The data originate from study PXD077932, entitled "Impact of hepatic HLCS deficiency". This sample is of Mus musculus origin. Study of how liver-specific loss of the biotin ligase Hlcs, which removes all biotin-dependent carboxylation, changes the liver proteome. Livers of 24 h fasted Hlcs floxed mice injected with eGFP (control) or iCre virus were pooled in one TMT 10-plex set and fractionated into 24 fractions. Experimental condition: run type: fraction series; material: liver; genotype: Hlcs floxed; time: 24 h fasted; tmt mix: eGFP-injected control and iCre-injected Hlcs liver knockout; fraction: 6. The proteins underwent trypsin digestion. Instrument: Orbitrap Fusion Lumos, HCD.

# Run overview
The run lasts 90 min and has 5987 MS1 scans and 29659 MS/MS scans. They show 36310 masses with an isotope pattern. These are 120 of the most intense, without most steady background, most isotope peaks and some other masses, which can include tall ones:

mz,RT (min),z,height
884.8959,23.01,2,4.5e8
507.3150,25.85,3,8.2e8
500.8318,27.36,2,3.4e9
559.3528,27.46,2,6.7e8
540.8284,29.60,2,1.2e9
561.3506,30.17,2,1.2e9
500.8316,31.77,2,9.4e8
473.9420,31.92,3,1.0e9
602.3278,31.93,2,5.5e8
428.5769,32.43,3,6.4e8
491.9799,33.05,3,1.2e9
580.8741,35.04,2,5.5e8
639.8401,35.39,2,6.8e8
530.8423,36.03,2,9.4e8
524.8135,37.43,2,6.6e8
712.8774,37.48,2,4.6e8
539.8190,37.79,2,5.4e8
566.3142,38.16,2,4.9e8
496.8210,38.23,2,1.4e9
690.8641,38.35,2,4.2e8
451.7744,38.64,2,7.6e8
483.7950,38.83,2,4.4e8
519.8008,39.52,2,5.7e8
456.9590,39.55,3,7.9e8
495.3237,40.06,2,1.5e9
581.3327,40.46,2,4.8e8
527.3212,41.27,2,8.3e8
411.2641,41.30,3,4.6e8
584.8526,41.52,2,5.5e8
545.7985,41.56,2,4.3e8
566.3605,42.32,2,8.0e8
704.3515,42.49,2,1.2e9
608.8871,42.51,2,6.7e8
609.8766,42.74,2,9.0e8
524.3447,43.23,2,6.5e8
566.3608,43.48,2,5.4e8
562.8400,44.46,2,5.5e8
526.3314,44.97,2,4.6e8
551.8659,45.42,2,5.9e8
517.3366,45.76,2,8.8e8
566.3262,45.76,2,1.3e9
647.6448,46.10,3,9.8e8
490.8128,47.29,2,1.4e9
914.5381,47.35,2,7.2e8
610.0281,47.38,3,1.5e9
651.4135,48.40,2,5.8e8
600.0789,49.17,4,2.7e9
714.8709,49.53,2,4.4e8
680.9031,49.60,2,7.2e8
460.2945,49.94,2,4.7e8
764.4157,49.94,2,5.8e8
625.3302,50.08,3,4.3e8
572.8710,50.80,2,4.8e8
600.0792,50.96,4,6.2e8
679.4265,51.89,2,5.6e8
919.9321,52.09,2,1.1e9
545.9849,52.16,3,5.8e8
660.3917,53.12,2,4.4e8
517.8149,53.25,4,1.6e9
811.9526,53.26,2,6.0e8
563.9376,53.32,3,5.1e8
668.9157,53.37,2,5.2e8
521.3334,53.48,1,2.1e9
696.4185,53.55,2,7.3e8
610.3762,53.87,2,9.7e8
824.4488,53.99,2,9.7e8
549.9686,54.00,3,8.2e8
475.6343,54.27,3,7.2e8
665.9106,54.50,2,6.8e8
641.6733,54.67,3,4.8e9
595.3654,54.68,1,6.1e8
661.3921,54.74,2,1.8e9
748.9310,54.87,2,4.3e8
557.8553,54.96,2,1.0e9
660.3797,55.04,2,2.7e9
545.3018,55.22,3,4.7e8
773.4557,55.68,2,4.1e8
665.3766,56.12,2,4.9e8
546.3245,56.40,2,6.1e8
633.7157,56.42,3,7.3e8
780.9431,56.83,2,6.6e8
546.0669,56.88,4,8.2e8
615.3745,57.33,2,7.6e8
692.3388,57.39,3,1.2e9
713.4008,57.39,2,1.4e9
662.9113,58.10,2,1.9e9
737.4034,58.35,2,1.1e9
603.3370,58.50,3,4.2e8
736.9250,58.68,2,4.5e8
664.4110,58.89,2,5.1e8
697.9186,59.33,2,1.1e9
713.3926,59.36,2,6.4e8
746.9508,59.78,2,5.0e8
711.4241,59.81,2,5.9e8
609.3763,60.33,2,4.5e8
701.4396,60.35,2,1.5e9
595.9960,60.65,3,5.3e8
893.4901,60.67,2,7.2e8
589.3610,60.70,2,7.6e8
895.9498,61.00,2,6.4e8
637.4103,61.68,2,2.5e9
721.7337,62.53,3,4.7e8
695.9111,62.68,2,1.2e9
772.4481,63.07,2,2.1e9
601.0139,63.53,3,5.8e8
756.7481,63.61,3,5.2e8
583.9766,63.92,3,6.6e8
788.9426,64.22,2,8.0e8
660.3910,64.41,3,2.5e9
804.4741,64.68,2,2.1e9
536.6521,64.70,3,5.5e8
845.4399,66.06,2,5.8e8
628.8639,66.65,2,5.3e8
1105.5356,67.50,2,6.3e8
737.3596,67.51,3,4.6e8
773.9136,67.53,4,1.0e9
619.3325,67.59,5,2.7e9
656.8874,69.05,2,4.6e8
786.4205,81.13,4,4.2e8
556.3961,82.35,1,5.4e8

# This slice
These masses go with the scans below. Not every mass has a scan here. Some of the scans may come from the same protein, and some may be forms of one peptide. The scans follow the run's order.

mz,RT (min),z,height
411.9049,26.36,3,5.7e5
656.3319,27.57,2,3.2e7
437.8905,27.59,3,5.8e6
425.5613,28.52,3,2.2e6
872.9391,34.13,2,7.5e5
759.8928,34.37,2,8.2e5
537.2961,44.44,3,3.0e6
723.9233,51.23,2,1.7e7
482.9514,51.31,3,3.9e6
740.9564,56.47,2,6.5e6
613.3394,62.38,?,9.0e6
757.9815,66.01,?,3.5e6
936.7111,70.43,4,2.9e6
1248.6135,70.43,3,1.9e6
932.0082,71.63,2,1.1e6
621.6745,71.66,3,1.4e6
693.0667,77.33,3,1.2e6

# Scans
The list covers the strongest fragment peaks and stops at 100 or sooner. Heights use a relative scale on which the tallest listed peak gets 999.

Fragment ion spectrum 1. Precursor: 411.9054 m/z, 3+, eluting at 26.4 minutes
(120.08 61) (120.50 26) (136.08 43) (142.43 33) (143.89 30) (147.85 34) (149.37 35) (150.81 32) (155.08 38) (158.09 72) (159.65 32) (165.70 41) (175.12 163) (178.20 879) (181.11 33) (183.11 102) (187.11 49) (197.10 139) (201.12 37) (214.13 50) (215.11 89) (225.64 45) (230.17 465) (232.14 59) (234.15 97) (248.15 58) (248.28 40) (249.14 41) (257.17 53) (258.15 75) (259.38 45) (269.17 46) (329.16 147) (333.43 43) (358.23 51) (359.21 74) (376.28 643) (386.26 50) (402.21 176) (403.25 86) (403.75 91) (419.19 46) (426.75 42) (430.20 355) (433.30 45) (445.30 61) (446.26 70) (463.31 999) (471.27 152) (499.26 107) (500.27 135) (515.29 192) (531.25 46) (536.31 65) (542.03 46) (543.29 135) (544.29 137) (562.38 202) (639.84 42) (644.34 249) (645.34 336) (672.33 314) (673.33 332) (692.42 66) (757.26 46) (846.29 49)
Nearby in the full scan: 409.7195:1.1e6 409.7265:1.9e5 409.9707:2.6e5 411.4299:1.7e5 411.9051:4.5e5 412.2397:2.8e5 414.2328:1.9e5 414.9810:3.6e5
Top hit: GRDTIEVSK(tmt) (0.99)
Interpreted peaks: [(197.10, "b2-NH3"), (214.13, "b2"), (230.17, "intact tag"), (329.16, "b3"), (376.28, "y1"), (402.21, "a4"), (430.20, "b4"), (445.30, "y2-H2O"), (463.31, "y2"), (515.29, "a5"), (543.29, "b5"), (562.38, "y3"), (644.34, "a6"), (672.33, "b6")]

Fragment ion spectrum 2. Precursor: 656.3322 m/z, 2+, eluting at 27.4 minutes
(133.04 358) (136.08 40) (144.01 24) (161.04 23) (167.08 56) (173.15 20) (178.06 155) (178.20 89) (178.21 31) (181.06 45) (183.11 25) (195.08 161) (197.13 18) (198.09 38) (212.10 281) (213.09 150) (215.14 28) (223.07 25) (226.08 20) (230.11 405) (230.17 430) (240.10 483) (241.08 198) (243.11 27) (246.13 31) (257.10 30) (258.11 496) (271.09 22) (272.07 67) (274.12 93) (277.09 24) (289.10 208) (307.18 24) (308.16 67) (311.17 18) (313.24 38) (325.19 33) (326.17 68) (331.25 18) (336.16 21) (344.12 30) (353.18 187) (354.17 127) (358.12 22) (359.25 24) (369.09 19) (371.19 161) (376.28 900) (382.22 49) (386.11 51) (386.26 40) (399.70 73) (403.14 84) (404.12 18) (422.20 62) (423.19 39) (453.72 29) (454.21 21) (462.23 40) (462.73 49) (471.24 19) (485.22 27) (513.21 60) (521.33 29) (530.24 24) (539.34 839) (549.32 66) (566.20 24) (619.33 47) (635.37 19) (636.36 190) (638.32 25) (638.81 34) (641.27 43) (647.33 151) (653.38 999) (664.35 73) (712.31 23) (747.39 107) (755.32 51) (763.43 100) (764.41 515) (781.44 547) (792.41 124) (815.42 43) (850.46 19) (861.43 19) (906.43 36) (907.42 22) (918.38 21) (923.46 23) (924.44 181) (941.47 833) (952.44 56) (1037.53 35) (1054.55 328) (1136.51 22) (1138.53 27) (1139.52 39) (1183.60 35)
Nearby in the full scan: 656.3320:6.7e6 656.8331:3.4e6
Top hit: QEIC(cam)QNYK(tmt) (0.99)
Interpreted peaks: [(133.04, "imm C(cam)"), (136.08, "imm Y"), (230.11, "a2"), (230.17, "intact tag"), (240.10, "b2-H2O"), (241.08, "b2-NH3"), (243.11, "int. QN"), (246.13, "int. IC(cam)-CO"), (258.11, "b2"), (274.12, "int. IC(cam)"), (289.10, "int. C(cam)Q"), (353.18, "b3-H2O"), (354.17, "b3-NH3"), (359.25, "y1-NH3"), (371.19, "b3"), (376.28, "y1"), (403.14, "int. C(cam)QN"), (462.73, "y5-NH3^2"), (471.24, "y5^2"), (513.21, "b4-H2O"), (521.33, "y2-H2O"), (539.34, "y2"), (566.20, "int. C(cam)QNY"), (635.37, "y3-H2O"), (636.36, "y3-NH3"), (641.27, "b5-H2O"), (647.33, "precursor-H2O^2"), (653.38, "y3"), (755.32, "b6-H2O"), (763.43, "y4-H2O"), (764.41, "y4-NH3"), (781.44, "y4"), (918.38, "b7-H2O"), (924.44, "y5-NH3"), (941.47, "y5"), (1037.53, "y6-NH3"), (1054.55, "y6"), (1183.60, "y7")]

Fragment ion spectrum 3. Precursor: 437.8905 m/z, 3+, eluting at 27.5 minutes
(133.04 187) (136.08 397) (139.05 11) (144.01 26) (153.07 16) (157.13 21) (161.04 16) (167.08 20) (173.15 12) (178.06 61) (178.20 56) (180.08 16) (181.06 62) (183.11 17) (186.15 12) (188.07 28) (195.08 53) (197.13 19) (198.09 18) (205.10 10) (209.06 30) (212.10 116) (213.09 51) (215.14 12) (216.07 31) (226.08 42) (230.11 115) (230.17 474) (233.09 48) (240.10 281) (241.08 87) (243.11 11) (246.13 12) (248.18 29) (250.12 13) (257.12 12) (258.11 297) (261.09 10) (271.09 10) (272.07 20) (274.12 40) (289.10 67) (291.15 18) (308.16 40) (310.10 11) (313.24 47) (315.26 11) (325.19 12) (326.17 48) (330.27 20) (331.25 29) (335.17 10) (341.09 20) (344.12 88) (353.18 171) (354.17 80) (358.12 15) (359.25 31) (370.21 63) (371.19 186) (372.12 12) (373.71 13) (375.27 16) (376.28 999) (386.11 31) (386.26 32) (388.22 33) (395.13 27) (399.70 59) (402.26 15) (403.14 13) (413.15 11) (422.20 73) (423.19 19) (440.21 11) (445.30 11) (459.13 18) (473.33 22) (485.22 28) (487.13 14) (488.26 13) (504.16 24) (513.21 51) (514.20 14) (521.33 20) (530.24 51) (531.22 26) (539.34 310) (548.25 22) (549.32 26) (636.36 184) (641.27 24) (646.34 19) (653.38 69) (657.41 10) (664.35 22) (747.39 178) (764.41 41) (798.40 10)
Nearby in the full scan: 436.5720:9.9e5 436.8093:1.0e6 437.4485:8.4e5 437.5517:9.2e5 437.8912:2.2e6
The same neutral mass as scan 2, in a different charge state and at about the same time. Recurring here: that scan's b2, b3, y1, y2 and y3.
Top hit: QEIC(cam)QNYK(tmt) (0.99)
Interpreted peaks: [(133.04, "imm C(cam)"), (136.08, "imm Y"), (230.11, "a2"), (230.17, "intact tag"), (240.10, "b2-H2O"), (241.08, "b2-NH3"), (243.11, "int. QN"), (246.13, "int. IC(cam)-CO"), (258.11, "b2"), (274.12, "int. IC(cam)"), (289.10, "int. C(cam)Q"), (353.18, "b3-H2O"), (354.17, "b3-NH3"), (359.25, "y1-NH3"), (371.19, "b3"), (376.28, "y1"), (403.14, "int. C(cam)QN"), (513.21, "b4-H2O"), (514.20, "b4-NH3"), (521.33, "y2-H2O"), (531.22, "b4"), (539.34, "y2"), (636.36, "y3-NH3"), (641.27, "b5-H2O"), (653.38, "y3"), (764.41, "y4-NH3")]

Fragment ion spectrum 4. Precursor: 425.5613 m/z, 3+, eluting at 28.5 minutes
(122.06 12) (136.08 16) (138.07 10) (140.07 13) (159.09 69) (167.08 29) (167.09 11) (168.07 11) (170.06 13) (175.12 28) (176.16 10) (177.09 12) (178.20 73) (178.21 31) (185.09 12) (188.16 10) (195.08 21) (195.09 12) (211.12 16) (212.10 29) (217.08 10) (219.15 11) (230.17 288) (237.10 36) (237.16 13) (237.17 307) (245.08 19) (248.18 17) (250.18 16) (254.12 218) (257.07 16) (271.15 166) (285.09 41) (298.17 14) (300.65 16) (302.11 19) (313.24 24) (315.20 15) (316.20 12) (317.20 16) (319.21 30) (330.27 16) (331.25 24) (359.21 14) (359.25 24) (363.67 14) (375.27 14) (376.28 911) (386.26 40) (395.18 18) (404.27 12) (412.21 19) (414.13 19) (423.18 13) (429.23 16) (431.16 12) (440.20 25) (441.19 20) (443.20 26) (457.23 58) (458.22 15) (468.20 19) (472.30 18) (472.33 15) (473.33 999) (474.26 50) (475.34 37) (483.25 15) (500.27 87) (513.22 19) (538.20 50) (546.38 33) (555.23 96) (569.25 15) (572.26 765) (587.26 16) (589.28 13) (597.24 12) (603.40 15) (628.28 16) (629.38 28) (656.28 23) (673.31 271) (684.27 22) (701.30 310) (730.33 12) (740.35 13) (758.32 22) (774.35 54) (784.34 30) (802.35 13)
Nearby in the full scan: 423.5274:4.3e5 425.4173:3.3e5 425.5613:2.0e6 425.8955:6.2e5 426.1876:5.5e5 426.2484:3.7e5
Top hit: NRWDETPK(tmt) (0.99)
Interpreted peaks: [(159.09, "imm W"), (217.08, "int. DE-CO"), (230.17, "intact tag"), (237.17, "y2^2"), (245.08, "int. DE"), (254.12, "b2-NH3"), (271.15, "b2"), (302.11, "int. WD"), (359.25, "y1-NH3"), (376.28, "y1"), (429.23, "a3"), (431.16, "int. WDE"), (440.20, "b3-NH3"), (457.23, "b3"), (458.22, "int. RWD"), (473.33, "y2"), (555.23, "b4-NH3"), (572.26, "b4"), (587.26, "int. RWDE"), (673.31, "a5"), (684.27, "b5-NH3"), (701.30, "b5"), (774.35, "a6"), (784.34, "b6-H2O"), (802.35, "b6")]

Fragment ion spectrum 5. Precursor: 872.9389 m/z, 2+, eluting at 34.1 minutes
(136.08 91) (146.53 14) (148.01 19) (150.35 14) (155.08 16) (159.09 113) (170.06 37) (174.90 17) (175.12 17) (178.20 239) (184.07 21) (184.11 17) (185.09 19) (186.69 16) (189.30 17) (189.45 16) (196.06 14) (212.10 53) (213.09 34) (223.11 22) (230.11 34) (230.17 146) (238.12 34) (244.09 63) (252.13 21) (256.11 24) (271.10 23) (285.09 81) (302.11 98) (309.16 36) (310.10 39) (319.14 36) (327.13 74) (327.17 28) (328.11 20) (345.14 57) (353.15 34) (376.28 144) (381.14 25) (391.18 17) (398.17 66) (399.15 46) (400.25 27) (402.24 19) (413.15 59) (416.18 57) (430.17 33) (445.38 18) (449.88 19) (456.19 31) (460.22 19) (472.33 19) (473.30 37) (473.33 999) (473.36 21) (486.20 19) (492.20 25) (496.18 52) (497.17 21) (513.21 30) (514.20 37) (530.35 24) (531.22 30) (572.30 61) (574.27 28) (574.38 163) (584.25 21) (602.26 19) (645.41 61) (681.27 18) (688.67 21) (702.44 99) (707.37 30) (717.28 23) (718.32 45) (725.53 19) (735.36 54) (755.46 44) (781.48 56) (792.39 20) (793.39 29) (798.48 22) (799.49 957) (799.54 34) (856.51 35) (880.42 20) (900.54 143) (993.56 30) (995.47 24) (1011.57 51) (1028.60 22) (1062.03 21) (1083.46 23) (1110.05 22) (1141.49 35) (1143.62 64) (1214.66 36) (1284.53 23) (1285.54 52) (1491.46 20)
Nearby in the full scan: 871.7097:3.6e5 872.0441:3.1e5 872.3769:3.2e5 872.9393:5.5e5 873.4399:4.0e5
Top hit: WDQTADQTPGATPK(tmt) (0.99)
Interpreted peaks: [(155.08, "int. PG"), (159.09, "imm W"), (212.10, "int. QT-H2O"), (230.11, "int. QT"), (230.17, "intact tag"), (244.09, "int. DQ"), (302.11, "b2"), (309.16, "int. QTP-H2O"), (327.13, "int. DQT-H2O"), (327.17, "int. QTP"), (345.14, "int. DQT"), (376.28, "y1"), (413.15, "b3-NH3"), (416.18, "int. DQTA"), (430.17, "b3"), (473.33, "y2"), (513.21, "b4-H2O"), (514.20, "b4-NH3"), (531.22, "b4"), (574.38, "y3"), (584.25, "b5-H2O"), (602.26, "b5"), (645.41, "y4"), (702.44, "y5"), (717.28, "b6"), (781.48, "y6-H2O"), (799.49, "y6"), (900.54, "y7"), (1011.57, "y8-NH3"), (1028.60, "y8"), (1143.62, "y9"), (1214.66, "y10")]

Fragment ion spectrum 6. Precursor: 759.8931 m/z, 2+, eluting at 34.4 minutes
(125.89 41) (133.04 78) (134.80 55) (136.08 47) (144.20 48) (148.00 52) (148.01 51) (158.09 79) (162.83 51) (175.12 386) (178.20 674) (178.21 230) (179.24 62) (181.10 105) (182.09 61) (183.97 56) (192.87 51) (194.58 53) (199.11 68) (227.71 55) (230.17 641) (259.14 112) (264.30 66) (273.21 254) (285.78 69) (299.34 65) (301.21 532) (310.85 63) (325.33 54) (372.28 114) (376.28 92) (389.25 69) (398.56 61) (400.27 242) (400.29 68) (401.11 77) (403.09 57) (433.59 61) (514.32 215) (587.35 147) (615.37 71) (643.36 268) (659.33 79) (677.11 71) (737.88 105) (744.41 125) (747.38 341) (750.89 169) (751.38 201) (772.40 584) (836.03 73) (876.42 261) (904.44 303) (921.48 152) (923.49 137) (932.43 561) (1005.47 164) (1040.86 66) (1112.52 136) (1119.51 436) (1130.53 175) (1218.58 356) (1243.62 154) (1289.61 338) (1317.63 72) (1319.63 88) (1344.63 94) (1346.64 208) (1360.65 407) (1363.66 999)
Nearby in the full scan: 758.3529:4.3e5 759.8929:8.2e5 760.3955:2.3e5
Top hit: (tmt)-AVNEEC(cam)PTITR (0.99)
Interpreted peaks: [(133.04, "imm C(cam)"), (158.09, "y1-NH3"), (175.12, "y1"), (181.10, "int. PT-H2O"), (199.11, "int. PT"), (230.17, "intact tag"), (259.14, "y2-NH3"), (273.21, "a1"), (301.21, "b1"), (372.28, "a2"), (389.25, "y3"), (400.27, "b2"), (514.32, "b3"), (587.35, "y5"), (615.37, "a4"), (643.36, "b4"), (744.41, "a5"), (747.38, "y6"), (750.89, "precursor-H2O^2"), (751.38, "precursor-NH3^2"), (772.40, "b5"), (876.42, "y7"), (904.44, "a6"), (932.43, "b6"), (1005.47, "y8"), (1112.52, "b8-H2O"), (1119.51, "y9"), (1130.53, "b8"), (1218.58, "y10"), (1243.62, "b9")]

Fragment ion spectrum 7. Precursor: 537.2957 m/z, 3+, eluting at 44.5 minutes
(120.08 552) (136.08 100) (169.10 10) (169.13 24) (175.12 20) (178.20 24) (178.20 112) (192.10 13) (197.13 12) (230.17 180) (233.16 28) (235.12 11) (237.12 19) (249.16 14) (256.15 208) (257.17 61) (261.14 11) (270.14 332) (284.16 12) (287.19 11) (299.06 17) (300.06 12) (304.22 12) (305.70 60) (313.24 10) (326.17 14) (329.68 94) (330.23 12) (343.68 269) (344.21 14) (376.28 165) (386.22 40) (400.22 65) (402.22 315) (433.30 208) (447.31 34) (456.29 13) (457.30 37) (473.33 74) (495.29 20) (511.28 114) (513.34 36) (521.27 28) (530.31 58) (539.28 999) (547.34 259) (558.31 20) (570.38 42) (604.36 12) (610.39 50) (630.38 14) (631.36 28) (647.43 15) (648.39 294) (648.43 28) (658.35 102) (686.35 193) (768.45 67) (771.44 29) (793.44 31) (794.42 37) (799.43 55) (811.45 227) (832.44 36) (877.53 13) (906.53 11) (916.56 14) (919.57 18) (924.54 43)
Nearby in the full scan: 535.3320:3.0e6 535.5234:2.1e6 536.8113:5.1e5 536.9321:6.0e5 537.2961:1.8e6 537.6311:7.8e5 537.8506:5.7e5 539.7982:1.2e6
Top hit: (tmt)-GDHFLYTNGK(tmt) (0.99)
Interpreted peaks: [(120.08, "imm F"), (136.08, "imm Y"), (230.17, "intact tag"), (261.14, "b3-H2O^2"), (270.14, "b3^2"), (287.19, "b1"), (343.68, "b4^2"), (376.28, "y1"), (400.22, "b5^2"), (402.22, "b2"), (433.30, "y2"), (511.28, "a3"), (521.27, "b3-H2O"), (530.31, "y3-NH3"), (539.28, "b3"), (547.34, "y3"), (630.38, "y4-H2O"), (631.36, "y4-NH3"), (648.39, "y4"), (658.35, "a4"), (686.35, "b4"), (771.44, "a5"), (793.44, "y5-H2O"), (794.42, "y5-NH3"), (799.43, "b5"), (811.45, "y5"), (906.53, "y6-H2O"), (924.54, "y6")]

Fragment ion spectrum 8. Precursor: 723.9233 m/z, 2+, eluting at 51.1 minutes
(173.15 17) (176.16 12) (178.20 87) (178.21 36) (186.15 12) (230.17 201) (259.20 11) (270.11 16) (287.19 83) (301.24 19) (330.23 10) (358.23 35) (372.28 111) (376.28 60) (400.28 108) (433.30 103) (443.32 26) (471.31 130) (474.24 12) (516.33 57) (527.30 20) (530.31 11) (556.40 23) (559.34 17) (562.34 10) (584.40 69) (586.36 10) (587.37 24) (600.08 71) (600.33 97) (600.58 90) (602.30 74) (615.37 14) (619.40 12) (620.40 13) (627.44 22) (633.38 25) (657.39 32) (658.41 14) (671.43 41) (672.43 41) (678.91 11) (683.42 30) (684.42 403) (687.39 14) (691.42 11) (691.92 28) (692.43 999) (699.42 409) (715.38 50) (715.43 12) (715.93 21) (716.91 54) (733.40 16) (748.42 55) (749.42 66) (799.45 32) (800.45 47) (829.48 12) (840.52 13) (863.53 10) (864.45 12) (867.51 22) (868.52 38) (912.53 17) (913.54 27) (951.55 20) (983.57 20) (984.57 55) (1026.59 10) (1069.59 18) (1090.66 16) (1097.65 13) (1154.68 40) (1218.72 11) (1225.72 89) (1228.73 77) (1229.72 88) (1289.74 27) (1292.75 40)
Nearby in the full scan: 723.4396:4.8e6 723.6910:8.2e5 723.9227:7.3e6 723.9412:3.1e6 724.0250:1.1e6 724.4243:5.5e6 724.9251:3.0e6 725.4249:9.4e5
Top hit: (tmt)-GIALDPAM(ox)GK(tmt) (0.99)
Interpreted peaks: [(230.17, "intact tag"), (259.20, "a1"), (287.19, "b1"), (372.28, "a2"), (376.28, "y1"), (400.28, "b2"), (433.30, "y2"), (443.32, "a3"), (471.31, "b3"), (516.33, "y3-CH4SO"), (556.40, "a4"), (584.40, "b4"), (587.37, "y4-CH4SO"), (671.43, "a5"), (684.42, "y5-CH4SO"), (691.92, "precursor-CH4SO^2"), (699.42, "b5"), (748.42, "y5"), (799.45, "y6-CH4SO"), (867.51, "b7"), (912.53, "y7-CH4SO"), (983.57, "y8-CH4SO")]

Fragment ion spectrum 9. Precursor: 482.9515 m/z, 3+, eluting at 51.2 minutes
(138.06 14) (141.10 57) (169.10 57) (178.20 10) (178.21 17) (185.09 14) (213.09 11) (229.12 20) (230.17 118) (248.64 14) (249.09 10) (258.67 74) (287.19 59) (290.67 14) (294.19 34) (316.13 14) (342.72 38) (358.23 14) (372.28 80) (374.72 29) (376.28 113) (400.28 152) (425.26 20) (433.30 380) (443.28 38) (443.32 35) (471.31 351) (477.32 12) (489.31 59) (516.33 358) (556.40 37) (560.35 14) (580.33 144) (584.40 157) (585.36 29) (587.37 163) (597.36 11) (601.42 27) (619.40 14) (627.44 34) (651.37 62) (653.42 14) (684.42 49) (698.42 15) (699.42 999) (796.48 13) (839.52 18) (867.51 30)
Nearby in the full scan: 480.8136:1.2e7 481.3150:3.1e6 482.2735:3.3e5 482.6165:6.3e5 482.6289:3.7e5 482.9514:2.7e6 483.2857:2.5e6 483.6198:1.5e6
The same neutral mass as scan 8, at another charge and at about the same time. The peaks in common include scan 8's b1, b2, b3, b4, b5, b7, y1 and y2.
Top hit: (tmt)-GIALDPAM(ox)GK(tmt) (0.99)
Interpreted peaks: [(141.10, "int. PA-CO"), (169.10, "int. PA"), (185.09, "int. DP-CO"), (213.09, "int. DP"), (229.12, "int. LD"), (230.17, "intact tag"), (258.67, "y3-CH4SO^2"), (287.19, "b1"), (290.67, "y3^2"), (316.13, "int. PAM(ox)"), (342.72, "y5-CH4SO^2"), (372.28, "a2"), (374.72, "y5^2"), (376.28, "y1"), (400.28, "b2"), (433.30, "y2"), (443.32, "a3"), (471.31, "b3"), (516.33, "y3-CH4SO"), (556.40, "a4"), (580.33, "y3"), (584.40, "b4"), (587.37, "y4-CH4SO"), (651.37, "y4"), (684.42, "y5-CH4SO"), (699.42, "b5"), (796.48, "b6"), (839.52, "a7"), (867.51, "b7")]

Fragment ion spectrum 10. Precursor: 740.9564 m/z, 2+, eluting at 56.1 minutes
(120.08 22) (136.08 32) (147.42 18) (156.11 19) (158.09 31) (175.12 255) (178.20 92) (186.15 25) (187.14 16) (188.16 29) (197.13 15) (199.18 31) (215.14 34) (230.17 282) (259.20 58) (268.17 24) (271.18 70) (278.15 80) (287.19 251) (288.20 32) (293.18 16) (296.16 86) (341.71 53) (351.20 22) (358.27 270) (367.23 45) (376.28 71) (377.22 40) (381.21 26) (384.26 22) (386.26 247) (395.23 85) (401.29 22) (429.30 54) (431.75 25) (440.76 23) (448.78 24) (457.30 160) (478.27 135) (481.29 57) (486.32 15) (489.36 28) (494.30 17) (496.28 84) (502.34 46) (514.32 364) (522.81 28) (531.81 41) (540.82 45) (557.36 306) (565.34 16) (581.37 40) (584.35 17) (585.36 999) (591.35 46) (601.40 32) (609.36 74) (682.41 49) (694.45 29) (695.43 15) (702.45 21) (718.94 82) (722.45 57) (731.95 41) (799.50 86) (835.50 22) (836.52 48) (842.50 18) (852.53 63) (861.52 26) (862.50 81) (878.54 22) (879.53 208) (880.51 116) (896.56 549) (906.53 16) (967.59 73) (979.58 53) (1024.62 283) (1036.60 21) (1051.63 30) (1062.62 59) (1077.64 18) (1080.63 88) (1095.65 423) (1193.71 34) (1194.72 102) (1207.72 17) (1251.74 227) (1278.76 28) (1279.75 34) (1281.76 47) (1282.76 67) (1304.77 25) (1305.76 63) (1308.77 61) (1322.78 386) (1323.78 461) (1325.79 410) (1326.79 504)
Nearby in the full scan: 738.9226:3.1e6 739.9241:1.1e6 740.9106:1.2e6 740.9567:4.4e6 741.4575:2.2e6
Top hit: (tmt)-GVAGAPPTVTLLR (0.99)
Interpreted peaks: [(158.09, "y1-NH3"), (175.12, "y1"), (187.14, "int. TL-CO"), (197.13, "int. TL-H2O"), (215.14, "int. TL"), (230.17, "intact tag"), (259.20, "a1"), (271.18, "y2-NH3"), (278.15, "int. PPT-H2O"), (287.19, "b1"), (288.20, "y2"), (296.16, "int. PPT"), (358.27, "a2"), (384.26, "y3-NH3"), (386.26, "b2"), (395.23, "int. PPTV"), (401.29, "y3"), (429.30, "a3"), (448.78, "y8^2"), (457.30, "b3"), (486.32, "a4"), (496.28, "int. PPTVT"), (502.34, "y4"), (514.32, "b4"), (557.36, "a5"), (585.36, "b5"), (601.40, "y5"), (609.36, "int. PPTVTL"), (682.41, "b6"), (702.45, "y6"), (731.95, "precursor-H2O^2"), (799.50, "y7"), (862.50, "b8-H2O"), (878.54, "y8-H2O"), (879.53, "y8-NH3"), (880.51, "b8"), (896.56, "y8"), (967.59, "y9"), (979.58, "b9"), (1024.62, "y10"), (1062.62, "b10-H2O"), (1077.64, "y11-H2O"), (1080.63, "b10"), (1095.65, "y11"), (1193.71, "b11"), (1194.72, "y12")]

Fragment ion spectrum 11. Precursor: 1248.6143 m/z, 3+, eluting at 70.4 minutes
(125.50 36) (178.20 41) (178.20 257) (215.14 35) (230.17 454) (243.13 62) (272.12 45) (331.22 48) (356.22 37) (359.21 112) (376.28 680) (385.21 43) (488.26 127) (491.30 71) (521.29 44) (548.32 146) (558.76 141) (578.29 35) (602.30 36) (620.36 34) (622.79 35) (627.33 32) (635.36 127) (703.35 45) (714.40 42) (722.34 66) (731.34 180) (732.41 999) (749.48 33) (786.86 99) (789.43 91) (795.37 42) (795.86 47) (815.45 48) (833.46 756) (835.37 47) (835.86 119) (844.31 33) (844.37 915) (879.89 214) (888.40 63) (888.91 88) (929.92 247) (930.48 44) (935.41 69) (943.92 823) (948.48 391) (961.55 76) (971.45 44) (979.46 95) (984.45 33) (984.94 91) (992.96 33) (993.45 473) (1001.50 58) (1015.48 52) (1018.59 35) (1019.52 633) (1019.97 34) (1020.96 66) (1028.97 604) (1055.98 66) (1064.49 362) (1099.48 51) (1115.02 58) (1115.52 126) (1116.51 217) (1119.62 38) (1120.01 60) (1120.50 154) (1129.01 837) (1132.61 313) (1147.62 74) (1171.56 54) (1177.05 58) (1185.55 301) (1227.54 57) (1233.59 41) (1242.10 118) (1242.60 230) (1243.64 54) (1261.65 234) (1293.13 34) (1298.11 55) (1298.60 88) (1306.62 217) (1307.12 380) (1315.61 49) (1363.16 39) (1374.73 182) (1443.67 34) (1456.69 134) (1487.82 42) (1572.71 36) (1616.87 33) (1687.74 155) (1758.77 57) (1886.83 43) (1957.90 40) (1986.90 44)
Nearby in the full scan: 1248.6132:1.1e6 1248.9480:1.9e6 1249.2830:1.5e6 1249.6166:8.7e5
Top hit: (tmt)-EEGGENRDQAQEDAQVAAEILEIADTPSGDK(tmt) (0.99)
Interpreted peaks: [(215.14, "int. EI-CO"), (230.17, "intact tag"), (243.13, "int. EI"), (272.12, "int. AAE"), (331.22, "a1"), (356.22, "int. EIL"), (359.21, "b1"), (376.28, "y1"), (385.21, "int. AAEI"), (488.26, "b2"), (491.30, "y2"), (548.32, "y3"), (558.76, "b8^2"), (602.30, "b4"), (622.79, "b9^2"), (635.36, "y4"), (703.35, "a5"), (714.40, "y5-H2O"), (722.34, "b11^2"), (731.34, "b5"), (732.41, "y5"), (786.86, "b12^2"), (815.45, "y6-H2O"), (833.46, "y6"), (835.37, "b13-H2O^2"), (835.86, "b13-NH3^2"), (844.37, "b13^2"), (879.89, "b14^2"), (930.48, "y7-H2O"), (935.41, "b15-NH3^2"), (943.92, "b15^2"), (948.48, "y7"), (984.45, "b7-NH3"), (984.94, "b16-NH3^2"), (993.45, "b16^2"), (1019.52, "y8"), (1019.97, "b17-H2O^2"), (1028.97, "b17^2"), (1055.98, "b18-NH3^2"), (1064.49, "b18^2"), (1099.48, "b8-NH3"), (1116.51, "b8"), (1120.01, "b19-H2O^2"), (1120.50, "b19-NH3^2"), (1129.01, "b19^2"), (1132.61, "y9"), (1177.05, "b20-NH3^2"), (1185.55, "b20^2"), (1227.54, "b9-NH3"), (1233.59, "b21-NH3^2"), (1242.10, "b21^2"), (1242.60, "b21^2 isotope"), (1243.64, "y10-H2O"), (1261.65, "y10"), (1298.11, "b22-NH3^2"), (1306.62, "b22^2"), (1307.12, "b22^2 isotope"), (1315.61, "b10"), (1363.16, "b23^2"), (1374.73, "y11"), (1443.67, "b11"), (1487.82, "y12"), (1572.71, "b12"), (1616.87, "y13"), (1687.74, "b13"), (1758.77, "b14"), (1886.83, "b15")]

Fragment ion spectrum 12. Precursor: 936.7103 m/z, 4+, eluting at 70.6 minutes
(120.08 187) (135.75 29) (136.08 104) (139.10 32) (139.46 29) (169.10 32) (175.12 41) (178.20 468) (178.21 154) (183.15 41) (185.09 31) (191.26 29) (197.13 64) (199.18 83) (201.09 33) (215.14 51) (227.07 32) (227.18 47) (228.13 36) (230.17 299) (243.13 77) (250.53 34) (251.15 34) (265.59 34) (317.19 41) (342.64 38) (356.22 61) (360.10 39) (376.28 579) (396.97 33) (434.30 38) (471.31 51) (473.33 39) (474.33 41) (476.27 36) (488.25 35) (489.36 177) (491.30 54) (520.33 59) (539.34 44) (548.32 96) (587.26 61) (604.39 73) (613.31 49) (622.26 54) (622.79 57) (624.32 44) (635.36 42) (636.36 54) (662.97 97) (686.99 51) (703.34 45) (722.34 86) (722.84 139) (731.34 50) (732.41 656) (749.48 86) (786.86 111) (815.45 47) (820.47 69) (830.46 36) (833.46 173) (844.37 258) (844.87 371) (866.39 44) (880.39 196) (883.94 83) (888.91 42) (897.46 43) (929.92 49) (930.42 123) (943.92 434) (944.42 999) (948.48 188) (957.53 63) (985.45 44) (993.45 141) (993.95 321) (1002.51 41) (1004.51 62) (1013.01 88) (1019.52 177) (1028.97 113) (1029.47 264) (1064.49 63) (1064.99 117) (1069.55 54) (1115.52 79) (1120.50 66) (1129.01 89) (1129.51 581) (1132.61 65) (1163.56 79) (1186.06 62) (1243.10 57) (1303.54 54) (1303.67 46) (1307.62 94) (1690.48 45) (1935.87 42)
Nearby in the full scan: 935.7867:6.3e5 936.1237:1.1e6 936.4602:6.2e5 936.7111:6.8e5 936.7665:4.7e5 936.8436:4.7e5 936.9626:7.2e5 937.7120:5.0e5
Same neutral mass as scan 11, in a different charge state and at about the same time. Recurring here: that scan's y2, y3, y4, y5, y6, y7, y8 and y9.
Top hit: (tmt)-EEGGENRDQAQEDAQVAAEILEIADTPSGDK(tmt) (0.99)
Interpreted peaks: [(230.17, "intact tag"), (356.22, "int. EIL"), (376.28, "y1"), (488.25, "b2"), (491.30, "y2"), (548.32, "y3"), (622.79, "b9^2"), (635.36, "y4"), (703.34, "a5"), (722.34, "b11^2"), (722.84, "b11^2 isotope"), (731.34, "b5"), (732.41, "y5"), (786.86, "b12^2"), (815.45, "y6-H2O"), (833.46, "y6"), (844.37, "b13^2"), (844.87, "b13^2 isotope"), (943.92, "b15^2"), (948.48, "y7"), (993.45, "b16^2"), (993.95, "b16^2 isotope"), (1019.52, "y8"), (1028.97, "b17^2"), (1029.47, "b17^2 isotope"), (1064.49, "b18^2"), (1064.99, "b18^2 isotope"), (1120.50, "b19-NH3^2"), (1129.01, "b19^2"), (1132.61, "y9")]

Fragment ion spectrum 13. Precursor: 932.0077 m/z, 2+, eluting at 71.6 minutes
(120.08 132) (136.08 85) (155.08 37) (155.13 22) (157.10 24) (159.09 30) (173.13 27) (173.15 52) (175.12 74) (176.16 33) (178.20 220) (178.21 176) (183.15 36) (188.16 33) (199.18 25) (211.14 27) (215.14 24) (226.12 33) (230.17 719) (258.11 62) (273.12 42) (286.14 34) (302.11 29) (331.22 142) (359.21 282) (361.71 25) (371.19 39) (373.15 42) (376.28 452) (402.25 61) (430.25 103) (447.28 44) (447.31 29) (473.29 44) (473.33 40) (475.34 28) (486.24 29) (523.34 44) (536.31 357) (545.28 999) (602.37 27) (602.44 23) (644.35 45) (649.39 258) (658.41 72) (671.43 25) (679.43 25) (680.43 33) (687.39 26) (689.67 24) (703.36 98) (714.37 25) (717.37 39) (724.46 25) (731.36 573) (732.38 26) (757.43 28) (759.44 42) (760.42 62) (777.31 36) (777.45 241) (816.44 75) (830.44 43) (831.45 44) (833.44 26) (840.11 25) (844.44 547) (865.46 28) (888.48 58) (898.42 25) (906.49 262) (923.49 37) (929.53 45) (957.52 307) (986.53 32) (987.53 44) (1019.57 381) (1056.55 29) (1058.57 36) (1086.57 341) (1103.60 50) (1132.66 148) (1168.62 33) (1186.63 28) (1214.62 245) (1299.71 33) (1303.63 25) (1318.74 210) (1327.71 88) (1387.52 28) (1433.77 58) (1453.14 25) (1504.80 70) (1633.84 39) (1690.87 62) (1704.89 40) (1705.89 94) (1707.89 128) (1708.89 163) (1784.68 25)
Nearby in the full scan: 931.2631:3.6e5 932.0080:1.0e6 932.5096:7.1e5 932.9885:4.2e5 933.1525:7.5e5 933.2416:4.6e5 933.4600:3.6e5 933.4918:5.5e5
Top hit: (tmt)-EADWILEQLC(cam)K(tmt) (0.99)
Interpreted peaks: [(159.09, "imm W"), (230.17, "intact tag"), (258.11, "int. EQ"), (302.11, "int. DW"), (331.22, "a1"), (359.21, "b1"), (371.19, "int. LEQ"), (373.15, "int. ADW"), (376.28, "y1"), (402.25, "a2"), (430.25, "b2"), (486.24, "int. ADWI"), (536.31, "y2"), (545.28, "b3"), (649.39, "y3"), (703.36, "a4"), (731.36, "b4"), (759.44, "y4-H2O"), (760.42, "y4-NH3"), (777.45, "y4"), (816.44, "a5"), (844.44, "b5"), (888.48, "y5-H2O"), (906.49, "y5"), (923.49, "precursor-NH3^2"), (929.53, "a6"), (957.52, "b6"), (1019.57, "y6"), (1058.57, "a7"), (1086.57, "b7"), (1132.66, "y7"), (1186.63, "a8"), (1214.62, "b8"), (1299.71, "a9"), (1318.74, "y8"), (1327.71, "b9"), (1433.77, "y9"), (1504.80, "y10")]

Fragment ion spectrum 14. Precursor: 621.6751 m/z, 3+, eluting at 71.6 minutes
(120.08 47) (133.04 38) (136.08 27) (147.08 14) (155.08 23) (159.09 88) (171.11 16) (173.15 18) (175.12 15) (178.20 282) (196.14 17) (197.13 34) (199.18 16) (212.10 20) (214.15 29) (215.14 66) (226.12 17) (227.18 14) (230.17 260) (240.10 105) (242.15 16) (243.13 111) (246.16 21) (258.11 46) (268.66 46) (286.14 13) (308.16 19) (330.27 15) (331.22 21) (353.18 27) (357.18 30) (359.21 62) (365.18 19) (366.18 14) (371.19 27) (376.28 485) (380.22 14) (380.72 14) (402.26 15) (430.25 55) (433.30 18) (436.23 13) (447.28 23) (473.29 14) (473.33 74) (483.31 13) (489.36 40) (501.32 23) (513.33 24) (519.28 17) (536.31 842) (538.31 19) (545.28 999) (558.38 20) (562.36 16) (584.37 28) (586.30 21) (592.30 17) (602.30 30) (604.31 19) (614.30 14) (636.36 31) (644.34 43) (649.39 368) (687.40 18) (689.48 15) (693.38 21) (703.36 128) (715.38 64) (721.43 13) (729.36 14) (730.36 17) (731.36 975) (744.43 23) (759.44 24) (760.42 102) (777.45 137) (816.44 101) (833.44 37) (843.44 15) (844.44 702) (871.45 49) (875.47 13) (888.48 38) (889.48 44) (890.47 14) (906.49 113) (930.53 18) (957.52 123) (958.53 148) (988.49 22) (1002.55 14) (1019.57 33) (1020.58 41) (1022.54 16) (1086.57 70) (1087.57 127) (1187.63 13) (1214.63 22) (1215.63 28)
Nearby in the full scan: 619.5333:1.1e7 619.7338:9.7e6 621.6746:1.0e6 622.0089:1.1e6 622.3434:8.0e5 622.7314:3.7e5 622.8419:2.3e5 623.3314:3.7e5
The same neutral mass as scan 13, at another charge and at about the same time. The peaks in common include scan 13's b7, b8, y1, y2, y3, y4, y5 and y6.
Top hit: (tmt)-EADWILEQLC(cam)K(tmt) (0.99)
Interpreted peaks: [(133.04, "imm C(cam)"), (159.09, "imm W"), (199.18, "int. IL-CO"), (214.15, "int. QL-CO"), (215.14, "int. LE-CO"), (227.18, "int. IL"), (230.17, "intact tag"), (240.10, "int. EQ-H2O"), (242.15, "int. QL"), (243.13, "int. LE"), (258.11, "int. EQ"), (268.66, "y2^2"), (331.22, "a1"), (353.18, "int. LEQ-H2O"), (359.21, "b1"), (371.19, "int. LEQ"), (376.28, "y1"), (402.26, "a2"), (430.25, "b2"), (519.28, "y2-NH3"), (536.31, "y2"), (545.28, "b3"), (649.39, "y3"), (703.36, "a4"), (731.36, "b4"), (759.44, "y4-H2O"), (760.42, "y4-NH3"), (777.45, "y4"), (816.44, "a5"), (844.44, "b5"), (888.48, "y5-H2O"), (906.49, "y5"), (957.52, "b6"), (958.53, "b6 isotope"), (1002.55, "y6-NH3"), (1019.57, "y6"), (1020.58, "y6 isotope"), (1086.57, "b7"), (1214.63, "b8"), (1215.63, "b8 isotope")]

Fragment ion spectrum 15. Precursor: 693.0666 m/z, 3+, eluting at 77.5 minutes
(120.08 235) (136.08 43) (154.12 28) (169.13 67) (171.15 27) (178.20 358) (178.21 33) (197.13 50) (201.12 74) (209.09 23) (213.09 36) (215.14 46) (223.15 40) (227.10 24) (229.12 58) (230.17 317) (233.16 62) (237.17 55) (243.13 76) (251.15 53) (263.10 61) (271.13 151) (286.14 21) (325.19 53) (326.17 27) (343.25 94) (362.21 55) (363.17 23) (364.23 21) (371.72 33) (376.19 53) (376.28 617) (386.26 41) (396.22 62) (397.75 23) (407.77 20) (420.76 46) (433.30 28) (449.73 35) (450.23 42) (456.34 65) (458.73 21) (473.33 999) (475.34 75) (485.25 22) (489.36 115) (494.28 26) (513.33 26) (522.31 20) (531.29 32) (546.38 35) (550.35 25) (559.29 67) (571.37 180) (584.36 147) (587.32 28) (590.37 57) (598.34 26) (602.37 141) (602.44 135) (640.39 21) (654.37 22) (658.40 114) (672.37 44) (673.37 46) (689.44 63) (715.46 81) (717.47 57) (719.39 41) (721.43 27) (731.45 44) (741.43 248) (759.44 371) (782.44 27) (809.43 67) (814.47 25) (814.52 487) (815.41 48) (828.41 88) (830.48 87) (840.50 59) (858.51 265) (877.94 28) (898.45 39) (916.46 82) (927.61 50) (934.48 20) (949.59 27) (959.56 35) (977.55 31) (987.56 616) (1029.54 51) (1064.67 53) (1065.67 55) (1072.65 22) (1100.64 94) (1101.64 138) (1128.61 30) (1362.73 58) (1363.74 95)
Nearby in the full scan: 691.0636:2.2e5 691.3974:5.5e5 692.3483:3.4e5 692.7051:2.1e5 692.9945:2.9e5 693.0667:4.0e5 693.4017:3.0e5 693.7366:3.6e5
Top hit: (tmt)-LLDSTVELFDIEPK(tmt) (0.99)
Interpreted peaks: [(120.08, "imm F"), (201.12, "int. TV"), (209.09, "int. EP-H2O"), (215.14, "int. EL-CO"), (227.10, "int. EP"), (229.12, "int. LD"), (230.17, "intact tag"), (237.17, "y2^2"), (243.13, "int. EL"), (263.10, "int. FD"), (343.25, "b1"), (376.19, "int. LFD"), (376.28, "y1"), (456.34, "b2"), (473.33, "y2"), (571.37, "b3"), (584.36, "y3-H2O"), (602.37, "y3"), (640.39, "b4-H2O"), (658.40, "b4"), (715.46, "y4"), (731.45, "a5"), (741.43, "b5-H2O"), (759.44, "b5"), (830.48, "y5"), (840.50, "b6-H2O"), (858.51, "b6"), (959.56, "a7"), (977.55, "y6"), (987.56, "b7"), (1072.65, "a8"), (1100.64, "b8"), (1362.73, "b10"), (1363.74, "b10 isotope")]

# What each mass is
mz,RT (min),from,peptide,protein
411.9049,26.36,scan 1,GRDTIEVSK(tmt),Lrp1
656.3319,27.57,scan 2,QEIC(cam)QNYK(tmt),Anxa6
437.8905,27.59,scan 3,QEIC(cam)QNYK(tmt),Anxa6
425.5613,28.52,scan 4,NRWDETPK(tmt),Sf3b1
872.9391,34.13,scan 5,WDQTADQTPGATPK(tmt),Sf3b1
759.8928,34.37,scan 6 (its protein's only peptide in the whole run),(tmt)-AVNEEC(cam)PTITR,Aebp1 (rests on one peptide)
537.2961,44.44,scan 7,(tmt)-GDHFLYTNGK(tmt),Wdr1
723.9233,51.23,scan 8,(tmt)-GIALDPAM(ox)GK(tmt),Lrp1
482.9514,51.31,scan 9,(tmt)-GIALDPAM(ox)GK(tmt),Lrp1
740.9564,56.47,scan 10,(tmt)-GVAGAPPTVTLLR,Lrp1
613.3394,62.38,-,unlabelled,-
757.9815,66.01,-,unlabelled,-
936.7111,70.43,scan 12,(tmt)-EEGGENRDQAQEDAQVAAEILEIADTPSGDK(tmt),Anxa6
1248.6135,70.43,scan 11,(tmt)-EEGGENRDQAQEDAQVAAEILEIADTPSGDK(tmt),Anxa6
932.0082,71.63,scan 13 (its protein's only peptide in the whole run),(tmt)-EADWILEQLC(cam)K(tmt),Alkbh3 (rests on one peptide)
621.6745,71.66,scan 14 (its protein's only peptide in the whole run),(tmt)-EADWILEQLC(cam)K(tmt),Alkbh3 (rests on one peptide)
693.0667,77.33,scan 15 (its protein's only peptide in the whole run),(tmt)-LLDSTVELFDIEPK(tmt),Farp2 (rests on one peptide)

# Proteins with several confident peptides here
- Scans 1, 8, 9 and 10: 3 peptides of Prolow-density lipoprotein receptor-related protein 1 (Lrp1, Q91ZX7). These scans cover residues 328-337, 772-784 and 3123-3131 of its 4545 residues.
- Scans 2, 3, 11 and 12: 2 peptides of Annexin A6 (Anxa6, P14824). These scans cover residues 56-63 and 510-540 of its 673 residues.
- Scans 4 and 5: 2 peptides of Splicing factor 3B subunit 1 (Sf3b1, Q99NB9). These scans cover residues 200-213 and 291-298 of its 1304 residues.